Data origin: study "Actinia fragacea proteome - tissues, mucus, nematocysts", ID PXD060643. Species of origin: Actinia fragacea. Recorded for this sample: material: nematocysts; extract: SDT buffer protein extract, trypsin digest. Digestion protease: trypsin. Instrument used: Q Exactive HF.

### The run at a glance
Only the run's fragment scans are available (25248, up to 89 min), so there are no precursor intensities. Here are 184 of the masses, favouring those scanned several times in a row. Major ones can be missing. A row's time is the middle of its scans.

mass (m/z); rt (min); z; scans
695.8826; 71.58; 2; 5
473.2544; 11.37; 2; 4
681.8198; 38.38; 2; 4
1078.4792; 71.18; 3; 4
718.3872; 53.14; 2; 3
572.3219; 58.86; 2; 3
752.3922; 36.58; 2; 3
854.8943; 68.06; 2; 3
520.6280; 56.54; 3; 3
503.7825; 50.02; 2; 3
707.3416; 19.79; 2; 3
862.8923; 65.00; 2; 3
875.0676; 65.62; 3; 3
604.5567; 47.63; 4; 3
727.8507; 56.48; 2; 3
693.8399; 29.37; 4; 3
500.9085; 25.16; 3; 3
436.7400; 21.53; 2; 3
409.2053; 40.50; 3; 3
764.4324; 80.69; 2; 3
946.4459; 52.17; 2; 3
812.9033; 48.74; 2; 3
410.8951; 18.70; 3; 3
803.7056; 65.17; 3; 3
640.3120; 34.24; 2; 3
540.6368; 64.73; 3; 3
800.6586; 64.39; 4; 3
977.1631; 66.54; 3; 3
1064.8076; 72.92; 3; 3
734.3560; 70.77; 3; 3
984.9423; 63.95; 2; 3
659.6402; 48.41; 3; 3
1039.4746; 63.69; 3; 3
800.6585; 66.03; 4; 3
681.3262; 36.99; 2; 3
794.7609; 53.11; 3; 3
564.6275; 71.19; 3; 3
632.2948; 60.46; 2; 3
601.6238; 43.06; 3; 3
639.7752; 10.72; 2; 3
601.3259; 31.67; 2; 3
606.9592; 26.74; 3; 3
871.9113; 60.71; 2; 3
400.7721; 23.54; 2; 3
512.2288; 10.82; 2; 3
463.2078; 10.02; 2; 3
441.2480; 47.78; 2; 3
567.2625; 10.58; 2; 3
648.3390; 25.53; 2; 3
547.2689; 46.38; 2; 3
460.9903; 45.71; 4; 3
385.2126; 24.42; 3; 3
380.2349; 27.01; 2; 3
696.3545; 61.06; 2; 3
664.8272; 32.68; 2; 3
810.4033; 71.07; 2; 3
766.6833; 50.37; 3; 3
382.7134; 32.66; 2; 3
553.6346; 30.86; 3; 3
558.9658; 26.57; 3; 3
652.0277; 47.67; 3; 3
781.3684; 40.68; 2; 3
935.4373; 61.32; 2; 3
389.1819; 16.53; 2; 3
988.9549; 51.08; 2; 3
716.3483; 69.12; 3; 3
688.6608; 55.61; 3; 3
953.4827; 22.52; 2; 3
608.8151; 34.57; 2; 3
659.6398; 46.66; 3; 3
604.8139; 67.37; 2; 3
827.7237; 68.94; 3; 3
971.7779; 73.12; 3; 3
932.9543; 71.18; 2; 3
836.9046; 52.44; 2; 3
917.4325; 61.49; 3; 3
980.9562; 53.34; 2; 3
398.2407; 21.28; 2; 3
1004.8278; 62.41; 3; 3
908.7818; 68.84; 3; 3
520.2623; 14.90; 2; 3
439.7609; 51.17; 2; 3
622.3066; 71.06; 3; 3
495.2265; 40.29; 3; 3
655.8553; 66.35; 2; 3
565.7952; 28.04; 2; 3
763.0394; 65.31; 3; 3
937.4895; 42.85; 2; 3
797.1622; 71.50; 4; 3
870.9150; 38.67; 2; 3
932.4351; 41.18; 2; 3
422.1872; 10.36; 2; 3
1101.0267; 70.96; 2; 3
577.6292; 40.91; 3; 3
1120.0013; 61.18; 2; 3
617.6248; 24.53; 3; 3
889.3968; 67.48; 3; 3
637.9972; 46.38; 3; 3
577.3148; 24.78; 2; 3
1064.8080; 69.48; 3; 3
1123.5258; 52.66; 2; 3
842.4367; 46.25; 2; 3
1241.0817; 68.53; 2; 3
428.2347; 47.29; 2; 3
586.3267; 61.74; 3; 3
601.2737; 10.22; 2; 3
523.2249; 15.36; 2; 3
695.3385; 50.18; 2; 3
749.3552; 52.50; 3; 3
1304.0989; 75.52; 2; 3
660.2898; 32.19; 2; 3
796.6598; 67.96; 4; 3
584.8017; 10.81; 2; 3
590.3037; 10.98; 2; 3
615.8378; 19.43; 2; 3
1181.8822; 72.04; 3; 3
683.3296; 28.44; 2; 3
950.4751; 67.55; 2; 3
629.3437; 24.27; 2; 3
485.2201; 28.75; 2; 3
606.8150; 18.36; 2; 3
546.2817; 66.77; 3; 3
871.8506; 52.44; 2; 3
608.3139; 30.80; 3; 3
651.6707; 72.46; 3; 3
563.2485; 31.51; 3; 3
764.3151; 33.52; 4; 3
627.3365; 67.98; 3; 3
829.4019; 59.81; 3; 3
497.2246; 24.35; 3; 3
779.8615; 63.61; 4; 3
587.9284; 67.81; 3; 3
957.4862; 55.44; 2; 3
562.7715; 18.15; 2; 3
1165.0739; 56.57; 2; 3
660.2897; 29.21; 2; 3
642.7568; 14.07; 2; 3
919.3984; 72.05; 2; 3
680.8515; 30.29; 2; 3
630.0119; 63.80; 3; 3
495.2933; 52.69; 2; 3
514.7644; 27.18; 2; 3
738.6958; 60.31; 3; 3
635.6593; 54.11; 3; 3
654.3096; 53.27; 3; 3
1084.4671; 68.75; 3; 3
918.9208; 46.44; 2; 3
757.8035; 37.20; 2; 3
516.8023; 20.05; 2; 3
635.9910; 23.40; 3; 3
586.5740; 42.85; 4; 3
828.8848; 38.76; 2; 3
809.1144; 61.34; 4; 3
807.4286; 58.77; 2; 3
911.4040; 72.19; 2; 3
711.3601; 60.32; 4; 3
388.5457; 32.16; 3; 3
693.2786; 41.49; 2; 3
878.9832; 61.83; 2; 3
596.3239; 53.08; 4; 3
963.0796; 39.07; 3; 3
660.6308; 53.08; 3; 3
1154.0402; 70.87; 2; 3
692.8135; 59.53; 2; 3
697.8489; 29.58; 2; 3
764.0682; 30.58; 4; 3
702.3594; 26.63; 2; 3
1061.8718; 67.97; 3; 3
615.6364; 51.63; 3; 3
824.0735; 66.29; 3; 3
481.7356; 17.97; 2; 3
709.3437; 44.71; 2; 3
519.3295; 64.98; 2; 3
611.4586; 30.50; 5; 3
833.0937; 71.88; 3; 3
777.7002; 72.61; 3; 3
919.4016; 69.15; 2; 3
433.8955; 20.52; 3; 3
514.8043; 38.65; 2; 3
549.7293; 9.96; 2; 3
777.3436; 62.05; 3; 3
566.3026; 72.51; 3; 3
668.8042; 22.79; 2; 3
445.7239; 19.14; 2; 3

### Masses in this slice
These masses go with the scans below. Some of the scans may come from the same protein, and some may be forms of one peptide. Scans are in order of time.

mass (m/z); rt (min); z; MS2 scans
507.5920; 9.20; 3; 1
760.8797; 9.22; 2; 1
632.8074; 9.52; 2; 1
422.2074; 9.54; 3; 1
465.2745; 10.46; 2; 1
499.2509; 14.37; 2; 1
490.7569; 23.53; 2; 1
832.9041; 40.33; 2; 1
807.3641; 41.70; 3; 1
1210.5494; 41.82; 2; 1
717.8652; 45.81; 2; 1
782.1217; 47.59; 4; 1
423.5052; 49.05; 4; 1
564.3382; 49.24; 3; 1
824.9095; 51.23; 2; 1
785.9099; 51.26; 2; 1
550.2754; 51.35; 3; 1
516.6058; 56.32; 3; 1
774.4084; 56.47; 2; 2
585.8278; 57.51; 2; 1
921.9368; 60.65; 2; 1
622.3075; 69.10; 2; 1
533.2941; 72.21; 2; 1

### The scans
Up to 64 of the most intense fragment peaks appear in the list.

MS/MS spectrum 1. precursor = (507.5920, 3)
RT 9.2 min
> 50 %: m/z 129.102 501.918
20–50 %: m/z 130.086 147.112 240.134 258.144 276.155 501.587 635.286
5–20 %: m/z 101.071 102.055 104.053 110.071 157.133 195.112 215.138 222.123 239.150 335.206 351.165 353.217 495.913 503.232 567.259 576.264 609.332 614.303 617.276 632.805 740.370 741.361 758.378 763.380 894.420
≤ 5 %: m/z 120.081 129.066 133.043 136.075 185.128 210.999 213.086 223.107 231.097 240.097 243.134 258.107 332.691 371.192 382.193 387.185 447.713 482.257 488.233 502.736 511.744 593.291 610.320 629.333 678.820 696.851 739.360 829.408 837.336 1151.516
Best match: QKIEQMKETEEK - near certain, 99%
Assigned peaks: 147.11 = y1 +K | 276.16 = y2 +E | 635.29 = y5 +ETE | 763.38 = y6 +K | 382.19 = y6^2 | 894.42 = y7 +M | 447.71 = y7^2 | 511.74 = y8^2 +Q | 1151.52 = y9 +E | 576.26 = y9^2 | 632.81 = y10^2 +I | 696.85 = y11^2 +K | 758.38 = b6 | 129.10 = y1-H2O | 130.09 = y1-NH3 | 258.14 = y2-H2O | 387.19 = y3-H2O | 488.23 = y4-H2O | 617.28 = y5-H2O | 502.74 = y8-H2O^2 | 503.23 = y8-NH3^2 | 567.26 = y9-H2O^2 | 239.15 = b2-H2O | 240.13 = b2-NH3 | 353.22 = b3-NH3 | 482.26 = b4-NH3 | 609.33 = b5-H2O | 610.32 = b5-NH3 | 740.37 = b6-H2O | 741.36 = b6-NH3 | 614.30 = b10-H2O^2 | 678.82 = b11-H2O^2 | 101.07 = a1 | 501.59 = precursor-H2O^3 | 501.92 = precursor-NH3^3 | 213.09 = ET-H2O internal | 215.14 = IE-CO internal | 231.10 = ET internal | 240.10 = EQ-H2O internal | 243.13 = IE internal | 258.11 = EQ internal | 371.19 = IEQ internal | 102.06 = imm(E) | 104.05 = imm(M)

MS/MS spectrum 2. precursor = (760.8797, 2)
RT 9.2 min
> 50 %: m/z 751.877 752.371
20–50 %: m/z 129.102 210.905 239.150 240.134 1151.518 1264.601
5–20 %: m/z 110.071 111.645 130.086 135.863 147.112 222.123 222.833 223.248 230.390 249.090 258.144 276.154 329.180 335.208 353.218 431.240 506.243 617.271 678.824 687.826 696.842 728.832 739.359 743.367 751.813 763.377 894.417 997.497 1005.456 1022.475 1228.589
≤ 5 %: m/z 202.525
Same neutral mass as scan 1, at another charge and at about the same time. Recurring here: scan 1's y1, y2, y6, y7 and y9.
Best match: QKIEQMKETEEK - very likely, 90%
Assigned peaks: 147.11 = y1 +K | 276.15 = y2 +E | 506.24 = y4 +TE | 763.38 = y6 +KE | 894.42 = y7 +M | 1022.48 = y8 +Q | 1151.52 = y9 +E | 1264.60 = y10 +I | 687.83 = b11^2 | 129.10 = y1-H2O | 130.09 = y1-NH3 | 258.14 = y2-H2O | 617.27 = y5-H2O | 1005.46 = y8-NH3 | 239.15 = b2-H2O | 240.13 = b2-NH3 | 353.22 = b3-NH3 | 1228.59 = b10-NH3 | 678.82 = b11-H2O^2 | 751.88 = precursor-H2O^2 | 752.37 = precursor-NH3^2

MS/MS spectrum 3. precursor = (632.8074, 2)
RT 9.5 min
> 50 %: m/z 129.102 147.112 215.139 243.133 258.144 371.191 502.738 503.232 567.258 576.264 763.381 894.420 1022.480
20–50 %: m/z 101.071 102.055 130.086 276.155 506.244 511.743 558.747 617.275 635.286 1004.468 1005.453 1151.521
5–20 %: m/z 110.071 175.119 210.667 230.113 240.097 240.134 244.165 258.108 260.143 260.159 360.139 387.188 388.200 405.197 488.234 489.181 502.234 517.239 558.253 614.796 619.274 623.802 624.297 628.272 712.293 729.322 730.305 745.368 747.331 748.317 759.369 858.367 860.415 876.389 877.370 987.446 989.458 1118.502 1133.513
Relative to scan 2, this peptide measures about 256.14 Da lighter. The peaks in common include scan 2's y1, y2, y4, y6, y7, y8 and y9.
Best match: IEQMKETEEK - near certain, 99%
Assigned peaks: 147.11 = y1 +K | 276.16 = y2 +E | 405.20 = y3 +E | 506.24 = y4 +T | 635.29 = y5 +E | 763.38 = y6 +K | 894.42 = y7 +M | 1022.48 = y8 +Q | 511.74 = y8^2 | 1151.52 = y9 +E | 576.26 = y9^2 | 243.13 = b2 +IE | 371.19 = b3 +Q | 502.23 = b4 +M | 759.37 = b6 +KE | 860.42 = b7 +T | 989.46 = b8 +E | 1118.50 = b9 +E | 129.10 = y1-H2O | 130.09 = y1-NH3 | 258.14 = y2-H2O | 387.19 = y3-H2O | 488.23 = y4-H2O | 617.28 = y5-H2O | 745.37 = y6-H2O | 1004.47 = y8-H2O | 1005.45 = y8-NH3 | 502.74 = y8-H2O^2 | 503.23 = y8-NH3^2 | 1133.51 = y9-H2O | 567.26 = y9-H2O^2 | 215.14 = a2 | 623.80 = precursor-H2O^2 | 624.30 = precursor-NH3^2 | 230.11 = EQ-CO internal | 240.10 = EQ-H2O internal | 258.11 = EQ internal | 260.14 = MK internal | 360.14 = ETE internal | 388.20 = QMK internal | 489.18 = ETEE internal | 517.24 = EQMK internal | 101.07 = imm(Q) | 102.06 = imm(E)

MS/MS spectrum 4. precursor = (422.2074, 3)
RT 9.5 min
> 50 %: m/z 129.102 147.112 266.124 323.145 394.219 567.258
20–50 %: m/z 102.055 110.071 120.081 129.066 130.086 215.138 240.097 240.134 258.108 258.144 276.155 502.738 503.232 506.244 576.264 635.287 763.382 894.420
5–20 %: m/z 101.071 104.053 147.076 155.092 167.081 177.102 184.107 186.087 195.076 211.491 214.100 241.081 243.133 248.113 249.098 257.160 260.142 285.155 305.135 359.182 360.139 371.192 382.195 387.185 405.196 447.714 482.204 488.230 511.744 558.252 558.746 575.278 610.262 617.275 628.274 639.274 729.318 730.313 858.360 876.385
Same neutral mass as scan 3, at another charge and at about the same time. Shared peaks include scan 3's y2, y3, y4, y5, y6, y7, y8^2 and y9^2.
Best match: IEQMKETEEK - near certain, 99%
Assigned peaks: 147.11 = y1 +K | 276.16 = y2 +E | 405.20 = y3 +E | 506.24 = y4 +T | 635.29 = y5 +E | 763.38 = y6 +K | 382.20 = y6^2 | 894.42 = y7 +M | 447.71 = y7^2 | 511.74 = y8^2 +Q | 576.26 = y9^2 +E | 243.13 = b2 +IE | 371.19 = b3 +Q | 129.10 = y1-H2O | 130.09 = y1-NH3 | 258.14 = y2-H2O | 387.19 = y3-H2O | 488.23 = y4-H2O | 617.28 = y5-H2O | 502.74 = y8-H2O^2 | 503.23 = y8-NH3^2 | 567.26 = y9-H2O^2 | 215.14 = a2 | 240.10 = EQ-H2O internal | 258.11 = EQ internal | 260.14 = MK internal | 360.14 = ETE internal | 101.07 = imm(Q) | 102.06 = imm(E) | 104.05 = imm(M)

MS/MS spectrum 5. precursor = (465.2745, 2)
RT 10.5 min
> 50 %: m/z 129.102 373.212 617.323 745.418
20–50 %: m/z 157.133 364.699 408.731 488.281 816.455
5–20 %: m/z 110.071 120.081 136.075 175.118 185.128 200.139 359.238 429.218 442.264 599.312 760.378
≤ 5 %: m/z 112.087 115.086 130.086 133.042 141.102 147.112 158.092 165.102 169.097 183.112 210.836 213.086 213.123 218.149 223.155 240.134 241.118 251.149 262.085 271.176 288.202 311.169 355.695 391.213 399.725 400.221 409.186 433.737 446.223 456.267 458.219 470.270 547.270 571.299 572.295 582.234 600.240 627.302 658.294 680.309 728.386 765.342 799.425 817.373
Best match: LAKEEALR - near certain, 99%
Assigned peaks: 175.12 = y1 +R | 288.20 = y2 +L | 359.24 = y3 +A | 488.28 = y4 +E | 617.32 = y5 +E | 745.42 = y6 +K | 373.21 = y6^2 | 816.46 = y7 +A | 408.73 = y7^2 | 185.13 = b2 +LA | 442.26 = b4 +KE | 158.09 = y1-NH3 | 271.18 = y2-NH3 | 470.27 = y4-H2O | 599.31 = y5-H2O | 728.39 = y6-NH3 | 364.70 = y6-NH3^2 | 799.43 = y7-NH3 | 399.73 = y7-H2O^2 | 400.22 = y7-NH3^2 | 213.12 = b4-NH3^2 | 157.13 = a2 | 456.27 = precursor-H2O^2 | 200.14 = AK internal | 458.22 = AKEE internal | 112.09 = imm(R-NH3)

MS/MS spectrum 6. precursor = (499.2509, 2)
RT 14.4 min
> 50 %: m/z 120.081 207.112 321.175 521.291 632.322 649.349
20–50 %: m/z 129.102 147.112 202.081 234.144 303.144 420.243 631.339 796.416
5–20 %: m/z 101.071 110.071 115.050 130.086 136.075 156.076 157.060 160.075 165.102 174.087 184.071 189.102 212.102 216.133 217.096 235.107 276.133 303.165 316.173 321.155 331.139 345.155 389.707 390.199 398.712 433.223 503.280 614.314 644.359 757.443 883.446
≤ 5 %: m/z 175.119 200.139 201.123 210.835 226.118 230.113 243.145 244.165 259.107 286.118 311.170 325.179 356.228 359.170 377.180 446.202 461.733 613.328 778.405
Best match: GGSFQTVSSK - near certain, 99%
Assigned peaks: 147.11 = y1 +K | 234.14 = y2 +S | 321.18 = y3 +S | 420.24 = y4 +V | 521.29 = y5 +T | 649.35 = y6 +Q | 325.18 = y6^2 | 796.42 = y7 +F | 398.71 = y7^2 | 883.45 = y8 +S | 115.05 = b2 +GG | 202.08 = b3 +S | 129.10 = y1-H2O | 130.09 = y1-NH3 | 216.13 = y2-H2O | 303.17 = y3-H2O | 503.28 = y5-H2O | 631.34 = y6-H2O | 632.32 = y6-NH3 | 316.17 = y6-H2O^2 | 778.41 = y7-H2O | 389.71 = y7-H2O^2 | 390.20 = y7-NH3^2 | 433.22 = y8-H2O^2 | 461.73 = y9-H2O^2 | 184.07 = b3-H2O | 331.14 = b4-H2O | 174.09 = a3 | 201.12 = TV internal | 207.11 = SF-CO internal | 212.10 = QT-H2O internal | 217.10 = SF-H2O internal | 230.11 = QT internal | 235.11 = SF internal | 276.13 = FQ internal | 359.17 = FQT-H2O internal | 377.18 = FQT internal | 101.07 = imm(Q) | 120.08 = imm(F)

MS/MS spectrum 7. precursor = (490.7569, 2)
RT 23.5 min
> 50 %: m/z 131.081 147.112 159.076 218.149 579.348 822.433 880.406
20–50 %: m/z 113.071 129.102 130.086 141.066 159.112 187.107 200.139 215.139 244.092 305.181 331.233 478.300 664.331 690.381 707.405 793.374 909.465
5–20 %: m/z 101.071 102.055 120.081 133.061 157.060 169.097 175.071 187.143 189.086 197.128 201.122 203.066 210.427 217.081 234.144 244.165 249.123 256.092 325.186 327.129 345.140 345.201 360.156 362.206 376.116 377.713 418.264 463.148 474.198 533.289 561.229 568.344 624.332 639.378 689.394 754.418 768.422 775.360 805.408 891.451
Best match: ASDQTFLAK - near certain, 99%
Assigned peaks: 147.11 = y1 +K | 218.15 = y2 +A | 331.23 = y3 +L | 478.30 = y4 +F | 579.35 = y5 +T | 707.41 = y6 +Q | 822.43 = y7 +D | 909.47 = y8 +S | 159.08 = b2 +AS | 129.10 = y1-H2O | 130.09 = y1-NH3 | 200.14 = y2-H2O | 201.12 = y2-NH3 | 689.39 = y6-H2O | 690.38 = y6-NH3 | 345.20 = y6-H2O^2 | 805.41 = y7-NH3 | 891.45 = y8-H2O | 141.07 = b2-H2O | 256.09 = b3-H2O | 131.08 = a2 | 175.07 = SD-CO internal | 203.07 = SD internal | 244.09 = DQ internal | 249.12 = TF internal | 327.13 = DQT-H2O internal | 345.14 = DQT internal | 362.21 = TFL internal | 101.07 = imm(Q) | 120.08 = imm(F)

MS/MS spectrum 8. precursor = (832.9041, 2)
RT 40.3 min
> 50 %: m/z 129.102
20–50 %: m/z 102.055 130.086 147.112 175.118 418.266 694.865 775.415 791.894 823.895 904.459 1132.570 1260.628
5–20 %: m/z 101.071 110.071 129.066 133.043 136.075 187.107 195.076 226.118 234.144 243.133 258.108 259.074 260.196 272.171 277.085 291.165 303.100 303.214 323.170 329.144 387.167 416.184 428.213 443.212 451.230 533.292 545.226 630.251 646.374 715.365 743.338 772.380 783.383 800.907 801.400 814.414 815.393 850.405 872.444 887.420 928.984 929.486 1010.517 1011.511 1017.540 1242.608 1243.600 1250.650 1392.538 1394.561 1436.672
Best match: EM[Oxidation]KQDIEELDSALK - near certain, 99%
Assigned peaks: 147.11 = y1 +K | 260.20 = y2 +L | 418.27 = y4 +SA | 533.29 = y5 +D | 646.37 = y6 +L | 775.42 = y7 +E | 904.46 = y8 +E | 1017.54 = y9 +I | 1132.57 = y10 +D | 1260.63 = y11 +Q | 694.87 = y12^2 +K | 277.09 = b2 +EM[Oxidation] | 129.10 = y1-H2O | 130.09 = y1-NH3 | 1242.61 = y11-H2O | 1243.60 = y11-NH3 | 259.07 = b2-H2O | 387.17 = b3-H2O | 630.25 = b5-H2O | 743.34 = b6-H2O | 102.06 = a1 | 800.91 = precursor-CH4SO^2 | 823.90 = precursor-H2O^2 | 243.13 = IE internal | 101.07 = imm(Q)

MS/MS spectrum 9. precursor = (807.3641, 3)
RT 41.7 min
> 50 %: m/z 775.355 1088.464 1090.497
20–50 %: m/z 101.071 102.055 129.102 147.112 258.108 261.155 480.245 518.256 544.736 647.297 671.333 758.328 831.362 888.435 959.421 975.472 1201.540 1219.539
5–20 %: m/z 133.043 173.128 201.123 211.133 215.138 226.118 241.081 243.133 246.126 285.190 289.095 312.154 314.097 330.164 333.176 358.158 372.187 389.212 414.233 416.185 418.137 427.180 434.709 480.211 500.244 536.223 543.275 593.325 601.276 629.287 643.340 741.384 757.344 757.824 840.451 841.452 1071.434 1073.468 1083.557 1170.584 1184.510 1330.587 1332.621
Best match: KGVEEQC[Carbamidomethyl]QELEDSLQEEQNK - near certain, 99%
Assigned peaks: 147.11 = y1 +K | 261.16 = y2 +N | 389.21 = y3 +Q | 518.26 = y4 +E | 647.30 = y5 +E | 775.36 = y6 +Q | 888.44 = y7 +L | 975.47 = y8 +S | 1090.50 = y9 +D | 1219.54 = y10 +E | 1332.62 = y11 +L | 285.19 = b3 +KGV | 414.23 = b4 +E | 543.28 = b5 +E | 671.33 = b6 +Q | 831.36 = b7 +C[Carbamidomethyl] | 416.19 = b7^2 | 959.42 = b8 +Q | 480.21 = b8^2 | 1088.46 = b9 +E | 544.74 = b9^2 | 1201.54 = b10 +L | 601.28 = b10^2 | 1330.59 = b11 +E | 129.10 = y1-H2O | 372.19 = y3-NH3 | 500.24 = y4-H2O | 629.29 = y5-H2O | 757.34 = y6-H2O | 758.33 = y6-NH3 | 1073.47 = y9-NH3 | 1071.43 = b9-NH3 | 536.22 = b9-NH3^2 | 1184.51 = b10-NH3 | 757.82 = b13-H2O^2 | 643.34 = a6 | 173.13 = SL-CO internal | 201.12 = SL internal | 215.14 = EL-CO internal | 243.13 = EL internal | 258.11 = EQ internal | 289.10 = QC[Carbamidomethyl] internal | 358.16 = VEE internal | 418.14 = EQC[Carbamidomethyl] internal | 101.07 = imm(Q) | 102.06 = imm(E) | 133.04 = imm(C(cam))

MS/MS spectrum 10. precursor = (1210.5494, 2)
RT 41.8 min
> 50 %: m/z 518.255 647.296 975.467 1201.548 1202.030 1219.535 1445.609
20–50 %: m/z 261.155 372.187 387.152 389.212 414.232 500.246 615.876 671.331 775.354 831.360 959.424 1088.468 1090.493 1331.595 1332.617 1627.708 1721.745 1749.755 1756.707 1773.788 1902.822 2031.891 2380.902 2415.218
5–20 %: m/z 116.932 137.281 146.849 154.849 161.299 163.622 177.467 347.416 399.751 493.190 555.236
The same neutral mass as scan 9, in a different charge state and at about the same time. The peaks in common include that scan's y3, y4, y5, y6, y8, y9, y10 and y11.
Best match: KGVEEQC[Carbamidomethyl]QELEDSLQEEQNK - near certain, 99%
Assigned peaks: 261.16 = y2 +NK | 389.21 = y3 +Q | 518.26 = y4 +E | 647.30 = y5 +E | 775.35 = y6 +Q | 975.47 = y8 +SL | 1090.49 = y9 +D | 1219.54 = y10 +E | 1332.62 = y11 +L | 1749.76 = y14 +C[Carbamidomethyl]QE | 414.23 = b4 | 671.33 = b6 +EQ | 831.36 = b7 +C[Carbamidomethyl] | 959.42 = b8 +Q | 1088.47 = b9 +E | 1201.55 = b10 +L | 1445.61 = b12 +ED | 1773.79 = b15 +SLQ | 1902.82 = b16 +E | 2031.89 = b17 +E | 372.19 = y3-NH3 | 500.25 = y4-H2O | 1627.71 = b14-H2O | 1202.03 = precursor-NH3^2 | 387.15 = EEQ internal

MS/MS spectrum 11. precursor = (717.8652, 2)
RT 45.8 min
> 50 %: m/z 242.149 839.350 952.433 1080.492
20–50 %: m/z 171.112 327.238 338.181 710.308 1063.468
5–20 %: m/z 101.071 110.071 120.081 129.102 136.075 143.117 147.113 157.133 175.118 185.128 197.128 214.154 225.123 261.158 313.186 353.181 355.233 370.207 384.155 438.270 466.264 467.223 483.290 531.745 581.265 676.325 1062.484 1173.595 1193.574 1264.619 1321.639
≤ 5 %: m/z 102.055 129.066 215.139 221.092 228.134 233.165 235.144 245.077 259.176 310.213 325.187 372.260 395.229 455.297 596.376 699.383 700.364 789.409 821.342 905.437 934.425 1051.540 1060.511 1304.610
Best match: LGALQLEENEYR - near certain, 99%
Assigned peaks: 175.12 = y1 +R | 338.18 = y2 +Y | 467.22 = y3 +E | 581.27 = y4 +N | 710.31 = y5 +E | 839.35 = y6 +E | 952.43 = y7 +L | 1080.49 = y8 +Q | 1193.57 = y9 +L | 1264.62 = y10 +A | 1321.64 = y11 +G | 171.11 = b2 +LG | 242.15 = b3 +A | 355.23 = b4 +L | 483.29 = b5 +Q | 596.38 = b6 +L | 821.34 = y6-H2O | 934.43 = y7-H2O | 1062.48 = y8-H2O | 1063.47 = y8-NH3 | 531.75 = y8-H2O^2 | 1304.61 = y11-NH3 | 466.26 = b5-NH3 | 143.12 = a2 | 214.15 = a3 | 327.24 = a4 | 455.30 = a5 | 129.07 = GA internal | 157.13 = AL-CO internal | 185.13 = AL internal | 313.19 = ALQ internal | 370.21 = GALQ internal | 101.07 = imm(Q) | 102.06 = imm(E) | 136.08 = imm(Y)

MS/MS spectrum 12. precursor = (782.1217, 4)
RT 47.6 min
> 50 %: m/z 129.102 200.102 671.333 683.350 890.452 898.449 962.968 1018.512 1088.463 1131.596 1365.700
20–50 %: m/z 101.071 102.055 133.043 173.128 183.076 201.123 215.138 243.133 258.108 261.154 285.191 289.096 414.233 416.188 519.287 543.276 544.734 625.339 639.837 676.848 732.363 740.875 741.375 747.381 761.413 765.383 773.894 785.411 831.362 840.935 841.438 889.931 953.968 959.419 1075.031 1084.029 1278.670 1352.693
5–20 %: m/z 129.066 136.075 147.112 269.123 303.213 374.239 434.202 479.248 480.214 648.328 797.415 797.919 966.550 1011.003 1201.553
Relative to scan 10, the neutral mass is about 705.37 Da heavier. Recurring here: that scan's b4, b6, b7, b8, b9, b10 and y2. Moved by the same mass: that scan's y5 to 1352.69 (y11 here).
Best match: KGVEEQC[Carbamidomethyl]QELEDSLQEEQNKVNHLNK - very likely, 90%
Assigned peaks: 147.11 = y1 +K | 261.15 = y2 +N | 374.24 = y3 +L | 625.34 = y5 +NH | 966.55 = y8 +NKV | 1352.69 = y11 +EEQ | 676.85 = y11^2 | 740.88 = y12^2 +Q | 797.42 = y13^2 +L | 840.94 = y14^2 +S | 898.45 = y15^2 +D | 962.97 = y16^2 +E | 1084.03 = y18^2 +EL | 285.19 = b3 +KGV | 414.23 = b4 +E | 543.28 = b5 +E | 671.33 = b6 +Q | 831.36 = b7 +C[Carbamidomethyl] | 416.19 = b7^2 | 959.42 = b8 +Q | 480.21 = b8^2 | 1088.46 = b9 +E | 544.73 = b9^2 | 1201.55 = b10 +L | 129.10 = y1-H2O | 732.36 = y12-NH3^2 | 889.93 = y15-NH3^2 | 953.97 = y16-H2O^2 | 1011.00 = y17-NH3^2 | 1075.03 = y18-H2O^2 | 173.13 = SL-CO internal | 201.12 = SL internal | 215.14 = EL-CO internal | 243.13 = EL internal | 258.11 = EQ internal | 289.10 = QC[Carbamidomethyl] internal | 101.07 = imm(Q) | 102.06 = imm(E) | 133.04 = imm(C(cam)) | 741.38 = y12^2+i | 797.92 = y13^2+i | 841.44 = y14^2+i

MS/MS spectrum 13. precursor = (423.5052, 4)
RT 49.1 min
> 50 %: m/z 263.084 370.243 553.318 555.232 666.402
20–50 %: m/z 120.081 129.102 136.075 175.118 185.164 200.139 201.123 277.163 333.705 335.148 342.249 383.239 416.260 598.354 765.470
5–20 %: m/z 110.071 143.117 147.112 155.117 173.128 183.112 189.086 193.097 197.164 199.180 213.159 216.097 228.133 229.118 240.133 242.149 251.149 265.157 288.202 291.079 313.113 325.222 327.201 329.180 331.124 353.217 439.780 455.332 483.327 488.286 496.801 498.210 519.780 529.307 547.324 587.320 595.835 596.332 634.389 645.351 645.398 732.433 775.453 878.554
Best match: KAGIIDTNLVLHQLR - near certain, 99%
Assigned peaks: 175.12 = y1 +R | 288.20 = y2 +L | 416.26 = y3 +Q | 553.32 = y4 +H | 277.16 = y4^2 | 666.40 = y5 +L | 333.71 = y5^2 | 765.47 = y6 +V | 383.24 = y6^2 | 878.55 = y7 +L | 439.78 = y7^2 | 496.80 = y8^2 +N | 547.32 = y9^2 +T | 200.14 = b2 +KA | 370.24 = b4 +GI | 483.33 = b5 +I | 598.35 = b6 +D | 488.29 = y8-NH3^2 | 595.84 = y10-H2O^2 | 183.11 = b2-NH3 | 240.13 = b3-NH3 | 120.08 = b3-H2O^2 | 353.22 = b4-NH3 | 342.25 = a4 | 455.33 = a5 | 185.16 = LV-CO internal | 201.12 = ID-CO internal | 213.16 = LV internal | 216.10 = TN internal | 228.13 = NL internal | 229.12 = ID internal | 242.15 = QL internal | 251.15 = LH internal | 313.11 = DTN-H2O internal | 327.20 = NLV internal | 329.18 = TNL internal | 331.12 = DTN internal | 110.07 = imm(H) | 596.33 = y10-H2O^2+i

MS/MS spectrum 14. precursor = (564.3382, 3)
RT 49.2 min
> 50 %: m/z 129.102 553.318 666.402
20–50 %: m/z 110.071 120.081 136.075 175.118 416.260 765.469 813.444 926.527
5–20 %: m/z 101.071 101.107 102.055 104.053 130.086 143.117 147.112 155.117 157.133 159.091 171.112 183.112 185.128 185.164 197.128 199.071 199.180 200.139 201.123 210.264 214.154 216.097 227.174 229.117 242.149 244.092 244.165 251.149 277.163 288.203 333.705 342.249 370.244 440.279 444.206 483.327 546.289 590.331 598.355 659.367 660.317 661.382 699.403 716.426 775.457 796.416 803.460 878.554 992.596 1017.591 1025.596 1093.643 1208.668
The same neutral mass as scan 13, at another charge and at about the same time. Recurring here: that scan's y2, y3, y4, y4^2, y5, y5^2, y6 and y7.
Best match: KAGIIDTNLVLHQLR - near certain, 99%
Assigned peaks: 175.12 = y1 +R | 288.20 = y2 +L | 416.26 = y3 +Q | 553.32 = y4 +H | 277.16 = y4^2 | 666.40 = y5 +L | 333.71 = y5^2 | 765.47 = y6 +V | 878.55 = y7 +L | 992.60 = y8 +N | 1093.64 = y9 +T | 1208.67 = y10 +D | 661.38 = y11^2 +I | 200.14 = b2 +KA | 370.24 = b4 +GI | 483.33 = b5 +I | 598.36 = b6 +D | 699.40 = b7 +T | 813.44 = b8 +N | 926.53 = b9 +L | 1025.60 = b10 +V | 183.11 = b2-NH3 | 120.08 = b3-H2O^2 | 796.42 = b8-NH3 | 101.11 = a1 | 342.25 = a4 | 143.12 = GI-CO internal | 171.11 = GI internal | 199.18 = II-CO internal | 201.12 = ID-CO internal | 214.15 = QL-CO internal | 216.10 = TN internal | 227.17 = II internal | 229.12 = ID internal | 242.15 = QL internal | 251.15 = LH internal | 444.21 = IDTN internal | 101.07 = imm(Q) | 110.07 = imm(H)

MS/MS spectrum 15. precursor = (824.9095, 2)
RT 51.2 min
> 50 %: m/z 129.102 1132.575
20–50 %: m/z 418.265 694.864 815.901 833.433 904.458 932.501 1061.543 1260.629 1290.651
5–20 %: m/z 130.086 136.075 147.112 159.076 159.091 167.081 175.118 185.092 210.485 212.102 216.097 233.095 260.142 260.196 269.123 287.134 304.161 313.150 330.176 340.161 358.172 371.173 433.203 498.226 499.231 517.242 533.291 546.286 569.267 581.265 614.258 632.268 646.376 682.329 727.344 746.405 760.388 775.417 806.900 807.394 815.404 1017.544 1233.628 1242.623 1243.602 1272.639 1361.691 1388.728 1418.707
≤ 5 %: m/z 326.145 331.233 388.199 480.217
Relative to scan 8, this peptide measures about 15.99 Da lighter. Recurring here: that scan's y5, y6, y7, y8, y9, y10, y11 and y12^2.
Best match: EMKQDIEELDSALK - near certain, 99%
Assigned peaks: 147.11 = y1 +K | 260.20 = y2 +L | 331.23 = y3 +A | 418.27 = y4 +S | 533.29 = y5 +D | 646.38 = y6 +L | 775.42 = y7 +E | 904.46 = y8 +E | 1017.54 = y9 +I | 1132.58 = y10 +D | 1260.63 = y11 +Q | 1388.73 = y12 +K | 694.86 = y12^2 | 760.39 = y13^2 +M | 517.24 = b4 | 632.27 = b5 +D | 129.10 = y1-H2O | 130.09 = y1-NH3 | 1242.62 = y11-H2O | 1243.60 = y11-NH3 | 371.17 = b3-H2O | 499.23 = b4-H2O | 614.26 = b5-H2O | 727.34 = b6-H2O | 233.10 = a2 | 815.90 = precursor-H2O^2 | 159.08 = SA internal | 260.14 = MK internal | 388.20 = MKQ internal

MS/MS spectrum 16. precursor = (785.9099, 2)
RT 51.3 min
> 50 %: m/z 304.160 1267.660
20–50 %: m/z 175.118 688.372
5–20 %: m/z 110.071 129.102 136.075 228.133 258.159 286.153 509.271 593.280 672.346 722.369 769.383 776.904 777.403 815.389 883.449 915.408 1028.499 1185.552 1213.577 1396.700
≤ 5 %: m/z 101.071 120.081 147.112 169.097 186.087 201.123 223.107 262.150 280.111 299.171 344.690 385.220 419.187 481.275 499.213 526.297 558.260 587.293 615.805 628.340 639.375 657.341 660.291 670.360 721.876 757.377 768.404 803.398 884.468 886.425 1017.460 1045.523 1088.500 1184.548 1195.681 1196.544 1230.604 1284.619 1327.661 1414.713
Best match: AGVLGQLEDLRDER - near certain, 99%
Assigned peaks: 175.12 = y1 +R | 304.16 = y2 +E | 419.19 = y3 +D | 688.37 = y5 +LR | 803.40 = y6 +D | 1045.52 = y8 +LE | 587.29 = y9^2 +Q | 1230.60 = y10 +G | 615.81 = y10^2 | 672.35 = y11^2 +L | 721.88 = y12^2 +V | 228.13 = b3 +AGV | 526.30 = b6 +LGQ | 639.38 = b7 +L | 883.45 = b9 +ED | 1267.66 = b12 +LRD | 1396.70 = b13 +E | 286.15 = y2-H2O | 558.26 = y4-NH3 | 670.36 = y5-H2O | 915.41 = y7-NH3 | 1028.50 = y8-NH3 | 1213.58 = y10-NH3 | 509.27 = b6-NH3 | 101.07 = a2 | 776.90 = precursor-H2O^2 | 777.40 = precursor-NH3^2 | 186.09 = GQ internal | 299.17 = LGQ internal | 385.22 = DLR internal

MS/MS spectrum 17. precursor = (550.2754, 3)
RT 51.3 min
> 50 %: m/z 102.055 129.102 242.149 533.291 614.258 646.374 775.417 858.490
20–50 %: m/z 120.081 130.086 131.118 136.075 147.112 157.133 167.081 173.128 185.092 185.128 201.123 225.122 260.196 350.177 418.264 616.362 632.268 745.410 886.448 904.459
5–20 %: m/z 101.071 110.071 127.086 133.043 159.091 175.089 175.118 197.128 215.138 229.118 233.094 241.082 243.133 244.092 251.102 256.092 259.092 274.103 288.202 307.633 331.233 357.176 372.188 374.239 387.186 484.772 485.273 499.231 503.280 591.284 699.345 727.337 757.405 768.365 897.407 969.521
Same neutral mass as scan 15, at another charge and at about the same time. The peaks in common include scan 15's y1, y2, y3, y4, y5, y6, y7 and y8.
Best match: EMKQDIEELDSALK - near certain, 99%
Assigned peaks: 147.11 = y1 +K | 260.20 = y2 +L | 331.23 = y3 +A | 418.26 = y4 +S | 533.29 = y5 +D | 646.37 = y6 +L | 775.42 = y7 +E | 904.46 = y8 +E | 632.27 = b5 | 129.10 = y1-H2O | 130.09 = y1-NH3 | 201.12 = y4-NH3^2 | 757.41 = y7-H2O | 886.45 = y8-H2O | 499.23 = b4-H2O | 614.26 = b5-H2O | 307.63 = b5-H2O^2 | 727.34 = b6-H2O | 102.06 = a1 | 233.09 = a2 | 157.13 = AL-CO internal | 185.13 = AL internal | 215.14 = IE-CO internal | 225.12 = IE-H2O internal | 229.12 = DI internal | 241.08 = EE-H2O internal | 243.13 = IE internal | 244.09 = QD internal | 256.09 = DSA-H2O internal | 259.09 = EE internal | 274.10 = DSA internal | 357.18 = QDI internal | 372.19 = KQD internal | 387.19 = LDSA internal | 485.27 = KQDI internal | 101.07 = imm(Q)
Looks chimeric with: LQLEIENLK/2 at m/z 550.32, with 242.15 = b2 | 374.24 = y3 | 503.28 = y4 | 616.36 = y5 | 745.41 = y6 | 858.49 = y7

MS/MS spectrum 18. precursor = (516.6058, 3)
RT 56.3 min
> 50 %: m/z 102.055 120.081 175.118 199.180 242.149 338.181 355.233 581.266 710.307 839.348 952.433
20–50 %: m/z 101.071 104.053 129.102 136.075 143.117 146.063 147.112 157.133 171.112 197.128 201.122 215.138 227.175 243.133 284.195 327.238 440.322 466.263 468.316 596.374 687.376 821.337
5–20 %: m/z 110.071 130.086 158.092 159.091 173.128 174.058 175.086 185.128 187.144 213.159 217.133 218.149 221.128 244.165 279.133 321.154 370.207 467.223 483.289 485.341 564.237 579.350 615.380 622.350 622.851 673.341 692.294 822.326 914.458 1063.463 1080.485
Against scan 11, this peptide measures about 113.08 Da heavier. Shared peaks include that scan's y1, y2, y3, y4, y5, y6, y7 and y8. Shifted by that mass: that scan's b2 to 284.20 (b3 here), b3 to 355.23 (b4 here), b4 to 468.32 (b5 here), b5 to 596.37 (b6 here).
Best match: LLGALQLEENEYR - near certain, 99%
Assigned peaks: 175.12 = y1 +R | 338.18 = y2 +Y | 467.22 = y3 +E | 581.27 = y4 +N | 710.31 = y5 +E | 839.35 = y6 +E | 952.43 = y7 +L | 1080.49 = y8 +Q | 227.18 = b2 +LL | 284.20 = b3 +G | 355.23 = b4 +A | 468.32 = b5 +L | 596.37 = b6 +Q | 158.09 = y1-NH3 | 321.15 = y2-NH3 | 564.24 = y4-NH3 | 692.29 = y5-H2O | 821.34 = y6-H2O | 822.33 = y6-NH3 | 1063.46 = y8-NH3 | 579.35 = b6-NH3 | 199.18 = a2 | 327.24 = a4 | 440.32 = a5 | 143.12 = LG-CO internal | 157.13 = AL-CO internal | 171.11 = LG internal | 185.13 = AL internal | 215.14 = LE-CO internal | 242.15 = LQ internal | 243.13 = LE internal | 370.21 = GALQ internal | 101.07 = imm(Q) | 102.06 = imm(E) | 136.08 = imm(Y)

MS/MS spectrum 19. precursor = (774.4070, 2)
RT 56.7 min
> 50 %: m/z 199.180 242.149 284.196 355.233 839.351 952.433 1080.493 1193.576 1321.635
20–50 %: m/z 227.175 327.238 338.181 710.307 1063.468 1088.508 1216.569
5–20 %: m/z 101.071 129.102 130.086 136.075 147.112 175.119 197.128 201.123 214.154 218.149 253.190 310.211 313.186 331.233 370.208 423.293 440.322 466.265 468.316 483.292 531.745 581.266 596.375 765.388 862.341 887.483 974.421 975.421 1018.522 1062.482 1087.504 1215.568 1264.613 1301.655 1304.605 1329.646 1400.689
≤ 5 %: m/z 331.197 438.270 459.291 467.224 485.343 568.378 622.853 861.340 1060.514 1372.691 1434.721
Same neutral mass as scan 18, in a different charge state and at about the same time. Recurring here: that scan's y1, y2, y3, y4, y5, y6, y7 and y8.
Best match: LLGALQLEENEYR - near certain, 99%
Assigned peaks: 175.12 = y1 +R | 338.18 = y2 +Y | 467.22 = y3 +E | 581.27 = y4 +N | 710.31 = y5 +E | 839.35 = y6 +E | 952.43 = y7 +L | 1080.49 = y8 +Q | 1193.58 = y9 +L | 1264.61 = y10 +A | 1321.64 = y11 +G | 1434.72 = y12 +L | 227.18 = b2 +LL | 284.20 = b3 +G | 355.23 = b4 +A | 468.32 = b5 +L | 596.38 = b6 +Q | 1062.48 = y8-H2O | 1063.47 = y8-NH3 | 531.75 = y8-H2O^2 | 1304.61 = y11-NH3 | 199.18 = a2 | 327.24 = a4 | 440.32 = a5 | 568.38 = a6 | 214.15 = LQ-CO internal | 242.15 = LQ internal | 313.19 = ALQ internal | 370.21 = GALQ internal | 101.07 = imm(Q) | 136.08 = imm(Y)

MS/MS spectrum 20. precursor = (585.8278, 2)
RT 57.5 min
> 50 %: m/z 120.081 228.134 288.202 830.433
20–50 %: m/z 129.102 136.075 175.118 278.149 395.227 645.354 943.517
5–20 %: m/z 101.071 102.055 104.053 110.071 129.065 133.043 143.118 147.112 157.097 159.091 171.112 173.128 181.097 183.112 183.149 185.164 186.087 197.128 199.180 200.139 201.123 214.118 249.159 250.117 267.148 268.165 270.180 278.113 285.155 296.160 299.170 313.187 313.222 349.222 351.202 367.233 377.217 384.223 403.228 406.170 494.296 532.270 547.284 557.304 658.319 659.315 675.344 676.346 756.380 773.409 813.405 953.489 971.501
Compared with scan 16, this peptide measures about 400.16 Da lighter. The peaks in common include that scan's b3 and y1. Shifted by that mass: scan 16's y5 to 288.20 (y2 here), y6 to 403.23 (y3 here), y8 to 645.35 (y5 here), y10 to 830.43 (y7 here).
Best match: AGVLGQLEDLR - near certain, 99%
Assigned peaks: 175.12 = y1 +R | 288.20 = y2 +L | 403.23 = y3 +D | 532.27 = y4 +E | 645.35 = y5 +L | 773.41 = y6 +Q | 830.43 = y7 +G | 943.52 = y8 +L | 129.07 = b2 +AG | 228.13 = b3 +V | 756.38 = y6-NH3 | 813.41 = y7-NH3 | 101.07 = a2 | 200.14 = a3 | 270.18 = GVL internal | 299.17 = LGQ internal | 102.06 = imm(E)

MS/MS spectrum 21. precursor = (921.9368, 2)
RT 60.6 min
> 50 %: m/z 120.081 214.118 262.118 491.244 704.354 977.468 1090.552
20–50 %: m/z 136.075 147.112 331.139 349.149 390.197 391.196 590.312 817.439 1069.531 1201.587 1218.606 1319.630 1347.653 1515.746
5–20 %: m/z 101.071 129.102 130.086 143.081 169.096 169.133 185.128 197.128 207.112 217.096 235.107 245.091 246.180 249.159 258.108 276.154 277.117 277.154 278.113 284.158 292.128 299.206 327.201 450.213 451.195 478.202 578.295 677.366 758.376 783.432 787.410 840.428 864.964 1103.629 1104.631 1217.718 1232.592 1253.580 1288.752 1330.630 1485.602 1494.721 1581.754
Best match: FNSFEQLC[Carbamidomethyl]INVTNEK - near certain, 99%
Assigned peaks: 147.11 = y1 +K | 276.15 = y2 +E | 390.20 = y3 +N | 491.24 = y4 +T | 590.31 = y5 +V | 704.35 = y6 +N | 817.44 = y7 +I | 977.47 = y8 +C[Carbamidomethyl] | 1090.55 = y9 +L | 1218.61 = y10 +Q | 1347.65 = y11 +E | 1494.72 = y12 +F | 1581.75 = y13 +S | 262.12 = b2 +FN | 349.15 = b3 +S | 129.10 = y1-H2O | 130.09 = y1-NH3 | 1201.59 = y10-NH3 | 1330.63 = y11-NH3 | 245.09 = b2-NH3 | 331.14 = b3-H2O | 478.20 = b4-H2O | 207.11 = SF-CO internal | 214.12 = NV internal | 217.10 = SF-H2O internal | 235.11 = SF internal | 258.11 = EQ internal | 277.12 = FE internal | 327.20 = INV internal | 101.07 = imm(Q) | 120.08 = imm(F)

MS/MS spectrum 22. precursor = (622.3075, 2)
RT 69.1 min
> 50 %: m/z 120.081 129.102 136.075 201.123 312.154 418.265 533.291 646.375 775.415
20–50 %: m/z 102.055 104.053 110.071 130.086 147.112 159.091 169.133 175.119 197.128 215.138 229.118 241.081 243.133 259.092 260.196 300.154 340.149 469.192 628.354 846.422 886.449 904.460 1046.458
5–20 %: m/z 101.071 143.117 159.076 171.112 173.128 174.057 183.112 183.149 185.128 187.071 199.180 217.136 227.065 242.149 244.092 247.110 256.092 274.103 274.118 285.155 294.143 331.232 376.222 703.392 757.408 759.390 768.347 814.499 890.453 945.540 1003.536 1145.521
Relative to scan 17, the neutral mass is about 405.20 Da lighter. Shared peaks include scan 17's y1, y2, y3, y4, y5, y6, y7 and y8. Moved by the same mass: that scan's b5 to 227.07 (b2 here).
Best match: [Gln->pyro-Glu]-QDIEELDSALK - near certain, 99%
Assigned peaks: 147.11 = y1 +K | 260.20 = y2 +L | 331.23 = y3 +A | 418.27 = y4 +S | 533.29 = y5 +D | 646.38 = y6 +L | 775.42 = y7 +E | 904.46 = y8 +E | 227.07 = b2 +[Gln->pyro-Glu]-QD | 340.15 = b3 +I | 469.19 = b4 +E | 129.10 = y1-H2O | 130.09 = y1-NH3 | 757.41 = y7-H2O | 886.45 = y8-H2O | 312.15 = a3 | 256.09 = DSA-H2O internal | 274.10 = DSA internal | 101.07 = imm(Q) | 102.06 = imm(E)

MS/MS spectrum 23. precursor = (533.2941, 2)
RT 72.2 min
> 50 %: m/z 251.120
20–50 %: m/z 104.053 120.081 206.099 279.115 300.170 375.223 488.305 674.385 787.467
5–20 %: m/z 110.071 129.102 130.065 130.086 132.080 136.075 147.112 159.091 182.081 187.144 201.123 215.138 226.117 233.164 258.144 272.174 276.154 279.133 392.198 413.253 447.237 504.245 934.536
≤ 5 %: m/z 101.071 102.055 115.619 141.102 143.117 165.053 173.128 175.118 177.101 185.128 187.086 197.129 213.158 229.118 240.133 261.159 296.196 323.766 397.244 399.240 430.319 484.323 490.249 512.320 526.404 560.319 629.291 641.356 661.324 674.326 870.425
Best match: MFLWLVEK - near certain, 99%
Assigned peaks: 147.11 = y1 +K | 276.15 = y2 +E | 375.22 = y3 +V | 488.31 = y4 +L | 674.39 = y5 +W | 787.47 = y6 +L | 934.54 = y7 +F | 279.12 = b2 +MF | 392.20 = b3 +L | 129.10 = y1-H2O | 130.09 = y1-NH3 | 258.14 = y2-H2O | 251.12 = a2 | 201.12 = VE-CO internal | 213.16 = LV internal | 229.12 = VE internal | 233.16 = FL-CO internal | 261.16 = FL internal | 272.17 = LW-CO internal | 300.17 = LW internal | 399.24 = WLV internal | 413.25 = LWL internal | 447.24 = FLW internal | 512.32 = LWLV internal | 560.32 = FLWL internal | 102.06 = imm(E) | 104.05 = imm(M) | 120.08 = imm(F) | 159.09 = imm(W)

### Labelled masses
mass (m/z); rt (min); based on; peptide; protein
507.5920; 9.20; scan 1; QKIEQMKETEEK; Myosin heavy chain, striated muscle-like isoform X1 (A0A6P8IE54)
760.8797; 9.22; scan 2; QKIEQMKETEEK; Myosin heavy chain, striated muscle-like isoform X1 (A0A6P8IE54)
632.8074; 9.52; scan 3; IEQMKETEEK; Myosin heavy chain, striated muscle-like isoform X1 (A0A6P8IE54)
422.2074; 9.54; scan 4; IEQMKETEEK; Myosin heavy chain, striated muscle-like isoform X1 (A0A6P8IE54)
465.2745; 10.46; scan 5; LAKEEALR; Myosin heavy chain, striated muscle-like isoform X1 (A0A6P8IE54)
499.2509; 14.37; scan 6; GGSFQTVSSK; Myosin heavy chain, striated muscle-like isoform X1 (A0A6P8IE54)
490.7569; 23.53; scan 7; ASDQTFLAK; Myosin heavy chain, striated muscle-like isoform X1 (A0A6P8IE54)
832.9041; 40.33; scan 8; EM[Oxidation]KQDIEELDSALK; Myosin heavy chain, striated muscle-like isoform X1 (A0A6P8IE54)
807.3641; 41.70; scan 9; KGVEEQC[Carbamidomethyl]QELEDSLQEEQNK; Myosin heavy chain, striated muscle-like isoform X1 (A0A6P8IE54)
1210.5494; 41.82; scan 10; KGVEEQC[Carbamidomethyl]QELEDSLQEEQNK; Myosin heavy chain, striated muscle-like isoform X1 (A0A6P8IE54)
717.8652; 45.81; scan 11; LGALQLEENEYR; Myosin heavy chain, striated muscle-like isoform X1 (A0A6P8IE54)
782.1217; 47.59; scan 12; KGVEEQC[Carbamidomethyl]QELEDSLQEEQNKVNHLNK; Myosin heavy chain, striated muscle-like isoform X1 (A0A6P8IE54)
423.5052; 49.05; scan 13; KAGIIDTNLVLHQLR; Myosin heavy chain, striated muscle-like isoform X1 (A0A6P8IE54)
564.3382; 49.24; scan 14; KAGIIDTNLVLHQLR; Myosin heavy chain, striated muscle-like isoform X1 (A0A6P8IE54)
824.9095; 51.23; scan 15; EMKQDIEELDSALK; Myosin heavy chain, striated muscle-like isoform X1 (A0A6P8IE54)
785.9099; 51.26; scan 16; AGVLGQLEDLRDER; Myosin heavy chain, striated muscle-like isoform X1 (A0A6P8IE54)
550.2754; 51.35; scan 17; EMKQDIEELDSALK; Myosin heavy chain, striated muscle-like isoform X1 (A0A6P8IE54)
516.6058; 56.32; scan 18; LLGALQLEENEYR; Myosin heavy chain, striated muscle-like isoform X1 (A0A6P8IE54)
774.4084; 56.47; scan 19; LLGALQLEENEYR; Myosin heavy chain, striated muscle-like isoform X1 (A0A6P8IE54)
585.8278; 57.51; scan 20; AGVLGQLEDLR; Myosin heavy chain, striated muscle-like isoform X1 (A0A6P8IE54)
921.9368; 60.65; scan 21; FNSFEQLC[Carbamidomethyl]INVTNEK; Myosin heavy chain, striated muscle-like isoform X1 (A0A6P8IE54)
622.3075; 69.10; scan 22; [Gln->pyro-Glu]-QDIEELDSALK; Myosin heavy chain, striated muscle-like isoform X1 (A0A6P8IE54)
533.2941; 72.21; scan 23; MFLWLVEK; Myosin heavy chain, striated muscle-like isoform X1 (A0A6P8IE54)

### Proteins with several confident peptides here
- Scans 1, 2, 3, 4, 5, 6, 7, 8, 9, 10, 11, 12, 13, 14, 15, 16, 17, 18, 19, 20, 21, 22 and 23: 16 peptides of Myosin heavy chain, striated muscle-like isoform X1 (LOC116299520, A0A6P8IE54, Actinia tenebrosa). These scans cover residues 432-439, 467-481, 541-549, 632-641, 671-685, 735-747, 757-770, 841-860, 939-952 and 987-1012 of its 1948 residues.